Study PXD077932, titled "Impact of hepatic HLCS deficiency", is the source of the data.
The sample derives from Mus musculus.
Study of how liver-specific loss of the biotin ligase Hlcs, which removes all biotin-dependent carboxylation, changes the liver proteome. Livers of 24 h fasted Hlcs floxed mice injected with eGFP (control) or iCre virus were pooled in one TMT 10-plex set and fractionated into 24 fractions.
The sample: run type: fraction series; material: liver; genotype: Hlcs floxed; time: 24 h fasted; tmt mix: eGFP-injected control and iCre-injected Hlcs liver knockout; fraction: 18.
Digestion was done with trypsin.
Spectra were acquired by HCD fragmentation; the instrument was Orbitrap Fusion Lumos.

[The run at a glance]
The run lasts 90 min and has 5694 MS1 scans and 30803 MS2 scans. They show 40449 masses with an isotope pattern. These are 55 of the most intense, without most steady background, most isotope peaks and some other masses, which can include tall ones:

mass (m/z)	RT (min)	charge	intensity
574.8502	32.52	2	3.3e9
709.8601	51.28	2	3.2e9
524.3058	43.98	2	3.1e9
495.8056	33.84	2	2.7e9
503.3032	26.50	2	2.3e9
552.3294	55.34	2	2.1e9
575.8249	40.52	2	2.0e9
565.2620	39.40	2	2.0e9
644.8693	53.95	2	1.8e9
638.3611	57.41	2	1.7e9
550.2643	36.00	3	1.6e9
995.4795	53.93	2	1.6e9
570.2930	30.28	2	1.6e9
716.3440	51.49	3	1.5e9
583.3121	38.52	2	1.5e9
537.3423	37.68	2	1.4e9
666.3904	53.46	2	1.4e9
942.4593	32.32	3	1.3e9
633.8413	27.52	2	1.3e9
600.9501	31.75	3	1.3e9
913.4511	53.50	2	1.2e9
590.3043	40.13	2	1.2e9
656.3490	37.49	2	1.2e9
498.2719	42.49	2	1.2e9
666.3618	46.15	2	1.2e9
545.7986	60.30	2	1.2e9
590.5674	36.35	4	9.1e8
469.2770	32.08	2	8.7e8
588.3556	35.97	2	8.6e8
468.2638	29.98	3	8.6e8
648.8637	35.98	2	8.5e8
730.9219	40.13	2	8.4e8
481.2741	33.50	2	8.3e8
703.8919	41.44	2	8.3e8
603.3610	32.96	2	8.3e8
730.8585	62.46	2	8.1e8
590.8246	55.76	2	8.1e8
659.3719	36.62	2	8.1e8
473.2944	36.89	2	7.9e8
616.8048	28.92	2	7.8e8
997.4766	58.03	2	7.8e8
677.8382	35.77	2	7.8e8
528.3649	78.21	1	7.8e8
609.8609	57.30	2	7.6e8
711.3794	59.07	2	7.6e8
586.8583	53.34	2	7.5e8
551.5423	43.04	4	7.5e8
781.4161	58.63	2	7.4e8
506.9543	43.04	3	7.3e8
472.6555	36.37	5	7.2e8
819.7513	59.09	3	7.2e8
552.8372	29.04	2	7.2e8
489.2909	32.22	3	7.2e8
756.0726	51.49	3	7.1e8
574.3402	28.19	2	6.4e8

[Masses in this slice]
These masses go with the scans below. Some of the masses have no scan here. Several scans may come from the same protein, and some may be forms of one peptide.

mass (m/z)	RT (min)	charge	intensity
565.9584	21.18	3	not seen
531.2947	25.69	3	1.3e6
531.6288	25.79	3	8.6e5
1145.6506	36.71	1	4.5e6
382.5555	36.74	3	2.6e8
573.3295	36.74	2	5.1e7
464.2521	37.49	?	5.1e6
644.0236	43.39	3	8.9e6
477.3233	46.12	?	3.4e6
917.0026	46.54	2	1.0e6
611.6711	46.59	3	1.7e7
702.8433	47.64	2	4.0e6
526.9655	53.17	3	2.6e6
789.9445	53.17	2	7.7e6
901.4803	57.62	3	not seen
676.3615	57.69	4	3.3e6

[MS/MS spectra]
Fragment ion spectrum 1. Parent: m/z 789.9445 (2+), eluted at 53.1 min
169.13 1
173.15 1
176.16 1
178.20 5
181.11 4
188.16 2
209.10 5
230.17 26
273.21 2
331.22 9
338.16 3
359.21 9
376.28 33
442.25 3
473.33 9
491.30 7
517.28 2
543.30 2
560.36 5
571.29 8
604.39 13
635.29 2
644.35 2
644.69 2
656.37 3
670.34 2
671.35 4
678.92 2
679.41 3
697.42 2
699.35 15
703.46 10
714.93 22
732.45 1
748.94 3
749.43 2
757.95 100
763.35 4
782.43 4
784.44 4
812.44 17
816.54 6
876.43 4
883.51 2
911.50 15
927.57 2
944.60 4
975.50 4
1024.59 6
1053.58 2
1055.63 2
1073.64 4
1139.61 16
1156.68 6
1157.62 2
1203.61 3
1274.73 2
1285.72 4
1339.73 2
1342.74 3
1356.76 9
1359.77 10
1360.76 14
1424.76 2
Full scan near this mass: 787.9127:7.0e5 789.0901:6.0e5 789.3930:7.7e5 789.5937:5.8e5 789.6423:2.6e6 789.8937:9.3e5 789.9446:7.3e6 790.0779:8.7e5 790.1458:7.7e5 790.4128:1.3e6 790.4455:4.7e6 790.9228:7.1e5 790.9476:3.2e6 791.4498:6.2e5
Call: [+229.1629]-EM[+15.9949]EQLVLDK[+229.1629]
Reliability: 99%
Protein: Synapse-associated protein 1 (Syap1, Q9D5V6)
Peak identities: cleaved tag 230.17; a1+ 331.22; b1+ 359.21; y1+ 376.28; b2-CH4SO+ 442.25; y2+ 491.30; b3-CH4SO+ 571.29; y3+ 604.39; b3+ 635.29; b4-CH4SO+ 699.35; y4+ 703.46; prec-CH4SO++ 757.95; b4+ 763.35; b5-CH4SO+ 812.44; y5+ 816.54; b5+ 876.43; b6-CH4SO+ 911.50; y6-NH3+ 927.57; y6+ 944.60; b6+ 975.50; b7-CH4SO+ 1024.59; y7-H2O+ 1055.63; y7+ 1073.64; b8-CH4SO+ 1139.61; y8-CH4SO+ 1156.68; b8+ 1203.61

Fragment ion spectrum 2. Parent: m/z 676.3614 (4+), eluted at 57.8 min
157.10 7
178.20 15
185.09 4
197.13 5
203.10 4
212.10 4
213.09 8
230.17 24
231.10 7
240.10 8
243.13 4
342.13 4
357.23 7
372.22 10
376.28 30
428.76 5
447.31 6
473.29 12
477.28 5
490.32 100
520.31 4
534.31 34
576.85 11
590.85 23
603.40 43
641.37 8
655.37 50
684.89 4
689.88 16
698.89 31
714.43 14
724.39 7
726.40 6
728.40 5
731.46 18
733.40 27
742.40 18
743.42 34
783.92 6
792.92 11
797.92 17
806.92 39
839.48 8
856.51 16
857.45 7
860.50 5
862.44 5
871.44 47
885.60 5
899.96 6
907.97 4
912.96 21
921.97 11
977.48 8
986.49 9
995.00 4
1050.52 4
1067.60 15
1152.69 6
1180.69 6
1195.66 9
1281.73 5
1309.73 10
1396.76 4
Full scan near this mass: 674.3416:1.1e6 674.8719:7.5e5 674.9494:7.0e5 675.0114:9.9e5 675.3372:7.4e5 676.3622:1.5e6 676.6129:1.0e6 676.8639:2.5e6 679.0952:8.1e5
Call: [+229.1629]-IREDLPNLESSEETEQINK[+229.1629]
Reliability: 99%
Protein: Vacuolar protein sorting-associated protein 35 (Vps35, Q9EQH3)
Peak identities: int(ET-CO) 203.10; int(PN) 212.10; int(ET-H2O) 213.09; cleaved tag 230.17; int(ET) 231.10; int(LE) 243.13; b4++ 372.22; y1+ 376.28; b5++ 428.76; y2-NH3+ 473.29; b6++ 477.28; y2+ 490.32; b7++ 534.31; b8++ 590.85; y3+ 603.40; b9++ 655.37; b10-H2O++ 689.88; b10++ 698.89; y4-NH3+ 714.43; b4-NH3+ 726.40; y4+ 731.46; b11-H2O++ 733.40; b11++ 742.40; b4+ 743.42; b12-H2O++ 797.92; b12++ 806.92; b5-NH3+ 839.48; b5+ 856.51; y5+ 860.50; b13-H2O++ 862.44; b13++ 871.44; b14-H2O++ 912.96; b14++ 921.97; b15-H2O++ 977.48; b15++ 986.49; b16++ 1050.52; b7+ 1067.60; a8+ 1152.69; b8+ 1180.69; a9+ 1281.73; b9+ 1309.73; b10+ 1396.76

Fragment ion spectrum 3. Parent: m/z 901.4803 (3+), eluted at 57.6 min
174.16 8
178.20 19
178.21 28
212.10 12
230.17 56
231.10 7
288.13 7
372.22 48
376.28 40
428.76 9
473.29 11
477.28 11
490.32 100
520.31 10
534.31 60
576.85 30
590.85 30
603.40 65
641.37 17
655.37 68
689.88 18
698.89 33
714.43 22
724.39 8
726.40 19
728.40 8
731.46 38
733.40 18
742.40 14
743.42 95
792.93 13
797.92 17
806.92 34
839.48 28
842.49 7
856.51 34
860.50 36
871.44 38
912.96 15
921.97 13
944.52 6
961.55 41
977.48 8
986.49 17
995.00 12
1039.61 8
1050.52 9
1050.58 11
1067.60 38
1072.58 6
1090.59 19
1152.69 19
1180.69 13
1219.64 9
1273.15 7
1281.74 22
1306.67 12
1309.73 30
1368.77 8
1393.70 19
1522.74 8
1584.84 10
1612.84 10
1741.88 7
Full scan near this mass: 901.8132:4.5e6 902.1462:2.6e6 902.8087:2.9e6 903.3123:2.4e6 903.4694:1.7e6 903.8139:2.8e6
Same neutral mass as scan 2, at another charge and at about the same time. The peaks in common include that scan's b14++, b15++, b16++, y1+, y2+, y3+, y4+ and y5+.
Call: [+229.1629]-IREDLPNLESSEETEQINK[+229.1629]
Reliability: 99%
Protein: Vacuolar protein sorting-associated protein 35 (Vps35, Q9EQH3)
Peak identities: int(PN) 212.10; cleaved tag 230.17; int(ET) 231.10; b4++ 372.22; y1+ 376.28; b5++ 428.76; y2-NH3+ 473.29; b6++ 477.28; y2+ 490.32; b7++ 534.31; b8++ 590.85; y3+ 603.40; b9++ 655.37; b10-H2O++ 689.88; b10++ 698.89; y4-NH3+ 714.43; b4-NH3+ 726.40; y4+ 731.46; b11-H2O++ 733.40; b11++ 742.40; b4+ 743.42; b12-H2O++ 797.92; b12++ 806.92; b5-NH3+ 839.48; y5-H2O+ 842.49; b5+ 856.51; y5+ 860.50; b13++ 871.44; b14-H2O++ 912.96; b14++ 921.97; y6-NH3+ 944.52; y6+ 961.55; b15-H2O++ 977.48; b15++ 986.49; a7+ 1039.61; b16++ 1050.52; b7-NH3+ 1050.58; b7+ 1067.60; y7-H2O+ 1072.58; y7+ 1090.59; a8+ 1152.69; b8+ 1180.69; y8+ 1219.64; a9+ 1281.74; y9+ 1306.67; b9+ 1309.73; y10+ 1393.70; y11+ 1522.74; a12+ 1584.84; b12+ 1612.84; b13+ 1741.88

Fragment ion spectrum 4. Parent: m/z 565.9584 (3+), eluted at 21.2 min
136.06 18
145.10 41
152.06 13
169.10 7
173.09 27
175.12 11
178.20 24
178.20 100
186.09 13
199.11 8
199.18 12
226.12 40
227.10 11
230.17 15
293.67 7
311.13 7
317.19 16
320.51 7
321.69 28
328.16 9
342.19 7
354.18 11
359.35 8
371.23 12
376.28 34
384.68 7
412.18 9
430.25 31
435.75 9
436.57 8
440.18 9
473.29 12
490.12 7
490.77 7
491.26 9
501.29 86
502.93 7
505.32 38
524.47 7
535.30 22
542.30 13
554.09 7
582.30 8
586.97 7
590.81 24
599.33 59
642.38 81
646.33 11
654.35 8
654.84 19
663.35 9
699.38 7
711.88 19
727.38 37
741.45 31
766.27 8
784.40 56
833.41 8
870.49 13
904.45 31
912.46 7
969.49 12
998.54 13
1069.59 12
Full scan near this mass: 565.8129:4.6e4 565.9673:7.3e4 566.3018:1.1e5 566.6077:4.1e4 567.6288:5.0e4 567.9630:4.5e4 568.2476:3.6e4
Call: [+229.1629]-AEAPEGQGQGPQAAR
Reliability: 99%
Protein: Protein phosphatase 1, regulatory subunit 12C (Ppp1r12c, F6XWD4)
Peak identities: y1+ 175.12; cleaved tag 230.17; y3+ 317.19; int(GPQA) 354.18; int(PEGQ) 412.18; b2+ 430.25; a3+ 473.29; b3+ 501.29; y5+ 542.30; y6-NH3+ 582.30; y6+ 599.33; a5+ 699.38; b5+ 727.38; b6+ 784.40; b7+ 912.46; b8+ 969.49

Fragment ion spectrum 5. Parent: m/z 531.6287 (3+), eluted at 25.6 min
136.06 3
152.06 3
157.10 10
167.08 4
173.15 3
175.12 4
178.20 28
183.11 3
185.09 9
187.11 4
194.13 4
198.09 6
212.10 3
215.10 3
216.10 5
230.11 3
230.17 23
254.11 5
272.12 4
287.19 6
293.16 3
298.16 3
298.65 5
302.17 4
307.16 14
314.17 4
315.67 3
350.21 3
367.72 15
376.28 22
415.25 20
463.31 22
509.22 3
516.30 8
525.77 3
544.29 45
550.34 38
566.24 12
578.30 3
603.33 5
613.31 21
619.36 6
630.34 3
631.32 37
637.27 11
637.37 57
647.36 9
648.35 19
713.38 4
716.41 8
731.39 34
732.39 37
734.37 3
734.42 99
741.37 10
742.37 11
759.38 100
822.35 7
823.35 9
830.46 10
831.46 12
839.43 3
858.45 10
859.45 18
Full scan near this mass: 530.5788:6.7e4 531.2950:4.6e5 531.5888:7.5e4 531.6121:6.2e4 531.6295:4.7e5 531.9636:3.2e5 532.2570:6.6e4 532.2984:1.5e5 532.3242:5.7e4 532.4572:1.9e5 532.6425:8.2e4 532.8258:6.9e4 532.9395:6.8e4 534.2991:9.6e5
Call: [+229.1629]-GQESQVPSSSK[+229.1629] via the M+1 peak
Reliability: 99%
Protein: Protein phosphatase 1, regulatory subunit 12C (Ppp1r12c, F6XWD4)
Peak identities: int(PS-CO) 157.10; int(PS-H2O) 167.08; int(PS) 185.09; int(SQ-H2O) 198.09; int(SQ) 216.10; cleaved tag 230.17; int(PSS-H2O) 254.11; int(PSS) 272.12; b1+ 287.19; y5++ 367.72; y1+ 376.28; b2+ 415.25; y2+ 463.31; a3+ 516.30; b3+ 544.29; y3+ 550.34; a4+ 603.33; b4-H2O+ 613.31; y4-H2O+ 619.36; b4+ 631.32; y4+ 637.37; y5-H2O+ 716.41; a5+ 731.39; a5+ isotope 732.39; y5+ 734.42; b5-H2O+ 741.37; b5-H2O+ isotope 742.37; b5+ 759.38; a6+ 830.46; a6+ isotope 831.46; b6+ 858.45; b6+ isotope 859.45

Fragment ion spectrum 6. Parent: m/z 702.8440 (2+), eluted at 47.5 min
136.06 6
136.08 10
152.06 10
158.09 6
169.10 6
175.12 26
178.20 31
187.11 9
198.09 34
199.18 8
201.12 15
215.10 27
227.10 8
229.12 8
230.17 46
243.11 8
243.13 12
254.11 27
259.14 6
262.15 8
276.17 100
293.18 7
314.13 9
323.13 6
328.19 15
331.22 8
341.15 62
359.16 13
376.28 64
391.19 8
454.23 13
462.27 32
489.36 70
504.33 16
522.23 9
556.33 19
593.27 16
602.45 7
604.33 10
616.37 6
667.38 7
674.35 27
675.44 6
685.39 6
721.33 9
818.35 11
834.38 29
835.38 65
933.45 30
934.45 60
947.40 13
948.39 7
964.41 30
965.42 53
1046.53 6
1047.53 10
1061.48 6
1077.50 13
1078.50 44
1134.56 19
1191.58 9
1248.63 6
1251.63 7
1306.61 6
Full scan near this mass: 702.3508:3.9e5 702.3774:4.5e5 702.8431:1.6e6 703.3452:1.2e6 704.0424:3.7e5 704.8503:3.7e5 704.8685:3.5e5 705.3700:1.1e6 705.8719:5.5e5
Call: [+42.0106]-TQSLVC[+57.0215]PDTVSR
Reliability: 99%
Protein: Nuclear receptor 2C2-associated protein (Nr2c2ap, Q3TV70)
Peak identities: y1-NH3+ 158.09; y1+ 175.12; b2-H2O+ 254.11; y2+ 262.15; int(PDT) 314.13; b3-H2O+ 341.15; b3+ 359.16; b4-H2O+ 454.23; y4+ 462.27; y6+ 674.35; y7+ 834.38; y8+ 933.45; y9+ 1046.53

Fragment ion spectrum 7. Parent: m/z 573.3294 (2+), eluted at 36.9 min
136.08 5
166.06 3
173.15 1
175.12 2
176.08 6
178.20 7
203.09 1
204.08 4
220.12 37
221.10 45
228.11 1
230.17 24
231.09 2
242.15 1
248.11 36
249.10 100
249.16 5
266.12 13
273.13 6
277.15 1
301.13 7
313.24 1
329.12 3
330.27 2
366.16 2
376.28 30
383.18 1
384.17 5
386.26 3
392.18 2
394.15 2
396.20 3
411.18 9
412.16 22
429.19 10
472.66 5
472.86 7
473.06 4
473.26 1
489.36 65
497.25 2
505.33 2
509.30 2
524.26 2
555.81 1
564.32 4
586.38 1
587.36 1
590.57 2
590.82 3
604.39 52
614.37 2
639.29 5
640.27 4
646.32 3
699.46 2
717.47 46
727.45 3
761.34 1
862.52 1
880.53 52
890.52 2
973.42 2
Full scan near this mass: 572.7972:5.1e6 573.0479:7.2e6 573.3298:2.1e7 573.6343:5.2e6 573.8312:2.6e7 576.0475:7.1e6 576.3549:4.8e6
Call: QHYIDLK[+229.1629]
Reliability: 99%
Protein: Nucleoside diphosphate kinase B (Nme2, Q01768)
Peak identities: imm Y 136.08; cleaved tag 230.17; b2-H2O+ 248.11; b2-NH3+ 249.10; int(YI-CO) 249.16; b2+ 266.12; int(HY-CO) 273.13; int(YI) 277.15; int(HY) 301.13; y1+ 376.28; int(YID) 392.18; b3-H2O+ 411.18; b3-NH3+ 412.16; b3+ 429.19; y2+ 489.36; y6++ 509.30; b4-H2O+ 524.26; prec-H2O++ 564.32; y3-H2O+ 586.38; y3-NH3+ 587.36; y3+ 604.39; b5-H2O+ 639.29; b5-NH3+ 640.27; y4-H2O+ 699.46; y4+ 717.47; y5-H2O+ 862.52; y5+ 880.53

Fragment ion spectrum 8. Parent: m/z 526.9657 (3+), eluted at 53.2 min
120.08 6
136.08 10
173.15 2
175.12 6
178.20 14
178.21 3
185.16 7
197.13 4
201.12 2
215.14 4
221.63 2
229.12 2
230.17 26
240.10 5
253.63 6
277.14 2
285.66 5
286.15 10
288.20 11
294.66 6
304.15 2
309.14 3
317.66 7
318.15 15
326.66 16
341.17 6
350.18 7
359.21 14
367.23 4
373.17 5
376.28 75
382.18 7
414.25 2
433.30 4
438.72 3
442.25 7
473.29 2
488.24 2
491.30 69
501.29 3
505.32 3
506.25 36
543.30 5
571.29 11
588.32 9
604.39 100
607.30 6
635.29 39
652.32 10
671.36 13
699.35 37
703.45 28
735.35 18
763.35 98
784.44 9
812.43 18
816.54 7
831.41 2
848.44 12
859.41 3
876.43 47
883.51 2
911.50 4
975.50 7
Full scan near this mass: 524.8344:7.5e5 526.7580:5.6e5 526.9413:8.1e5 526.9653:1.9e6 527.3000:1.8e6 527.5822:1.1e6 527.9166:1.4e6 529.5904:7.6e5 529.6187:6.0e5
Same neutral mass as scan 1, in a different charge state and at about the same time. Shared peaks include scan 1's b4+, b5+, b6+, y1+, y2+, y3+, y4+ and y5+.
Call: [+229.1629]-EM[+15.9949]EQLVLDK[+229.1629]
Reliability: 99%
Protein: Synapse-associated protein 1 (Syap1, Q9D5V6)
Peak identities: int(LD-CO) 201.12; int(LD) 229.12; cleaved tag 230.17; b1+ 359.21; y1+ 376.28; b2-CH4SO+ 442.25; y2-H2O+ 473.29; b2-H2O+ 488.24; y2+ 491.30; b2+ 506.25; b3-CH4SO+ 571.29; y3+ 604.39; a3+ 607.30; b3+ 635.29; b4-CH4SO+ 699.35; y4+ 703.45; a4+ 735.35; b4+ 763.35; b5-CH4SO+ 812.43; y5+ 816.54; a5+ 848.44; b5-NH3+ 859.41; b5+ 876.43; b6-CH4SO+ 911.50; b6+ 975.50

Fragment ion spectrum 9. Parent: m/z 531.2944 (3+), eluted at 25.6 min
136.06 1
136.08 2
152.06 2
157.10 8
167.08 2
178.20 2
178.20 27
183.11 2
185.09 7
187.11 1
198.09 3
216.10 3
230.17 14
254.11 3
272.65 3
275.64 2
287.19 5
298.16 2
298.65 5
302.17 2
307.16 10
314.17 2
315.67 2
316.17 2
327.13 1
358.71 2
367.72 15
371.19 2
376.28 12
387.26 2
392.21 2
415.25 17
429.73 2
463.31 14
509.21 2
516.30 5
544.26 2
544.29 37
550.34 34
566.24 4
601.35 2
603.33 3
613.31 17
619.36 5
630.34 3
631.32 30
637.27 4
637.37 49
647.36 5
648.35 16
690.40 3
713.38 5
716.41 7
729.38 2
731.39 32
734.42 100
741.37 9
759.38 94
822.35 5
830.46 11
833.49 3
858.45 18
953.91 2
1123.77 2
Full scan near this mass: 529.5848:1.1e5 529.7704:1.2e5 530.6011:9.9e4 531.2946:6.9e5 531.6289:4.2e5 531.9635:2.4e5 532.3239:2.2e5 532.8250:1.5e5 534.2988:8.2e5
Call: [+229.1629]-GQESQVPSSSK[+229.1629]
Reliability: 99%
Protein: Protein phosphatase 1, regulatory subunit 12C (Ppp1r12c, F6XWD4)
Peak identities: int(PS-CO) 157.10; int(PS-H2O) 167.08; int(PS) 185.09; int(SQ-H2O) 198.09; int(SQ) 216.10; cleaved tag 230.17; b1+ 287.19; y5-H2O++ 358.71; y5++ 367.72; int(VPSS) 371.19; y1+ 376.28; a2+ 387.26; b2+ 415.25; y2+ 463.31; a3+ 516.30; b3+ 544.29; y3+ 550.34; a4+ 603.33; b4-H2O+ 613.31; y4-H2O+ 619.36; b4+ 631.32; y4+ 637.37; y5-H2O+ 716.41; a5+ 731.39; y5+ 734.42; b5-H2O+ 741.37; b5+ 759.38; a6+ 830.46; y6+ 833.49; b6+ 858.45

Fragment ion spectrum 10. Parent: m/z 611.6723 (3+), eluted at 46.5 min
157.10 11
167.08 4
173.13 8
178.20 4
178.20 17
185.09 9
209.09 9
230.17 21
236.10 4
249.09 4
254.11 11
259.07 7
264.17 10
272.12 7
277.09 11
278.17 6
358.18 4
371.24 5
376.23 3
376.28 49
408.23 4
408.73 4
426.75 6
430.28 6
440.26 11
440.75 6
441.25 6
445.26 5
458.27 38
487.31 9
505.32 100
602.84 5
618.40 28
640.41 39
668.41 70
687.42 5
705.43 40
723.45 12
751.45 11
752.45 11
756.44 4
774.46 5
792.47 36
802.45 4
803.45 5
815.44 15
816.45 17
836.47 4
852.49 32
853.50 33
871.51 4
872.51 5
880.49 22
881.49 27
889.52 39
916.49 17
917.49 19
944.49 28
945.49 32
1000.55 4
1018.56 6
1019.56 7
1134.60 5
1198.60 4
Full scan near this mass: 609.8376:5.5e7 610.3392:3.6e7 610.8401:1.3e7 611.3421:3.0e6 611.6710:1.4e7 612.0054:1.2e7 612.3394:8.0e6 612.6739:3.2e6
Call: RITSPLM[+15.9949]EPSSIEK[+229.1629]
Reliability: 99%
Protein: Proteasome subunit alpha type-5 (Psma5, Q9Z2U1)
Peak identities: int(SP-CO) 157.10; int(SP-H2O) 167.08; int(SP) 185.09; cleaved tag 230.17; int(M[+15.9949]E-CO) 249.09; int(PSS-H2O) 254.11; int(M[+15.9949]E-H2O) 259.07; int(PSS) 272.12; int(M[+15.9949]E) 277.09; b5++ 278.17; int(PLM[+15.9949]) 358.18; b3+ 371.24; y1+ 376.28; b7++ 408.23; a4+ 430.28; b4-H2O+ 440.26; b4-NH3+ 441.25; y6++ 445.26; b4+ 458.27; y2-H2O+ 487.31; y2+ 505.32; y3+ 618.40; a6+ 640.41; b6+ 668.41; y4-H2O+ 687.42; y4+ 705.43; b7-CH4SO+ 751.45; y5-H2O+ 774.46; y5+ 792.47; b7+ 815.44; y6-H2O+ 871.51; b8-CH4SO+ 880.49; y6+ 889.52; a8+ 916.49; a8+ isotope 917.49; b8+ 944.49; b8+ isotope 945.49; y7-H2O+ 1000.55; y7+ 1018.56

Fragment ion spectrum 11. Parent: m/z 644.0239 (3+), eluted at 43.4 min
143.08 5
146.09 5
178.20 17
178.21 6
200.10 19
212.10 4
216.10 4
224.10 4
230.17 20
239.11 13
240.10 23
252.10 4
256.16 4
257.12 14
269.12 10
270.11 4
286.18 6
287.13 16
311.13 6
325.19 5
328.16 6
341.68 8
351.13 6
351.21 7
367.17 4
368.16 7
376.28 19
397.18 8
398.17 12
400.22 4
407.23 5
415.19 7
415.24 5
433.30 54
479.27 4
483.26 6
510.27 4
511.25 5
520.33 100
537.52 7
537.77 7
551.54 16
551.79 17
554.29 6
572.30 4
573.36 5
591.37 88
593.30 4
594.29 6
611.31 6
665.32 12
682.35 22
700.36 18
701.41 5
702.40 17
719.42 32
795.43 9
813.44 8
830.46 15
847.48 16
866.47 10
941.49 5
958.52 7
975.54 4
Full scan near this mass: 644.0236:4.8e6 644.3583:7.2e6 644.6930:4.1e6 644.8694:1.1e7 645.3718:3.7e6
Call: QSAQLTALAAQQQASGK[+229.1629]
Reliability: 99%
Protein: Synapse-associated protein 1 (Syap1, Q9D5V6)
Peak identities: int(AA) 143.08; int(AQ) 200.10; b2+ 216.10; cleaved tag 230.17; int(ALA) 256.16; int(QQ) 257.12; b3-H2O+ 269.12; b3-NH3+ 270.11; int(LTA) 286.18; b3+ 287.13; int(AQQ) 328.16; y5-H2O++ 351.21; y1+ 376.28; b4-H2O+ 397.18; b4-NH3+ 398.17; int(SAQL) 400.22; b4+ 415.19; y6-H2O++ 415.24; y2+ 433.30; y7-H2O++ 479.27; b5-H2O+ 510.27; b5-NH3+ 511.25; y3+ 520.33; y4-H2O+ 573.36; y4+ 591.37; b6-H2O+ 611.31; b7-H2O+ 682.35; b7+ 700.36; y5-H2O+ 701.41; y5-NH3+ 702.40; y5+ 719.42; b8-H2O+ 795.43; b8+ 813.44; y6-NH3+ 830.46; y6+ 847.48; b9-H2O+ 866.47; y7-NH3+ 958.52; y7+ 975.54

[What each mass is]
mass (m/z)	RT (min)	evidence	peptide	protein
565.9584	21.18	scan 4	[+229.1629]-AEAPEGQGQGPQAAR	Ppp1r12c
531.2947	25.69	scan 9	[+229.1629]-GQESQVPSSSK[+229.1629]	Ppp1r12c
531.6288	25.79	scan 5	[+229.1629]-GQESQVPSSSK[+229.1629] via the M+1 peak	Ppp1r12c
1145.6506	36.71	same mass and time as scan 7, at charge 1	QHYIDLK[+229.1629]	Nme2
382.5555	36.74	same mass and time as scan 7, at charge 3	QHYIDLK[+229.1629]	Nme2
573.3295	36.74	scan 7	QHYIDLK[+229.1629]	Nme2
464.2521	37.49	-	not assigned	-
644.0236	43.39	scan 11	QSAQLTALAAQQQASGK[+229.1629]	Syap1
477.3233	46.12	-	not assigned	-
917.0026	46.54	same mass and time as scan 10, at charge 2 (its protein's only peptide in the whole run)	RITSPLM[+15.9949]EPSSIEK[+229.1629]	Psma5 (rests on one peptide)
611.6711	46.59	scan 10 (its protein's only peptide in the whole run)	RITSPLM[+15.9949]EPSSIEK[+229.1629]	Psma5 (rests on one peptide)
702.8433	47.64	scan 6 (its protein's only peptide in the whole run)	[+42.0106]-TQSLVC[+57.0215]PDTVSR	Nr2c2ap (rests on one peptide)
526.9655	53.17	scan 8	[+229.1629]-EM[+15.9949]EQLVLDK[+229.1629]	Syap1
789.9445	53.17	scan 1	[+229.1629]-EM[+15.9949]EQLVLDK[+229.1629]	Syap1
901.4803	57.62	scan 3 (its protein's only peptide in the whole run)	[+229.1629]-IREDLPNLESSEETEQINK[+229.1629]	Vps35 (rests on one peptide)
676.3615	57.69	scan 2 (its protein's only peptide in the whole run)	[+229.1629]-IREDLPNLESSEETEQINK[+229.1629]	Vps35 (rests on one peptide)

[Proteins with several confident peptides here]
- Scans 1, 8 and 11: 2 peptides of Synapse-associated protein 1 (Syap1, Q9D5V6). These scans cover residues 225-241 and 307-315 of its 365 residues.
- Scans 4, 5 and 9: 2 peptides of Protein phosphatase 1, regulatory subunit 12C (Ppp1r12c, F6XWD4). These scans cover residues 254-264 and 531-545 of its 704 residues.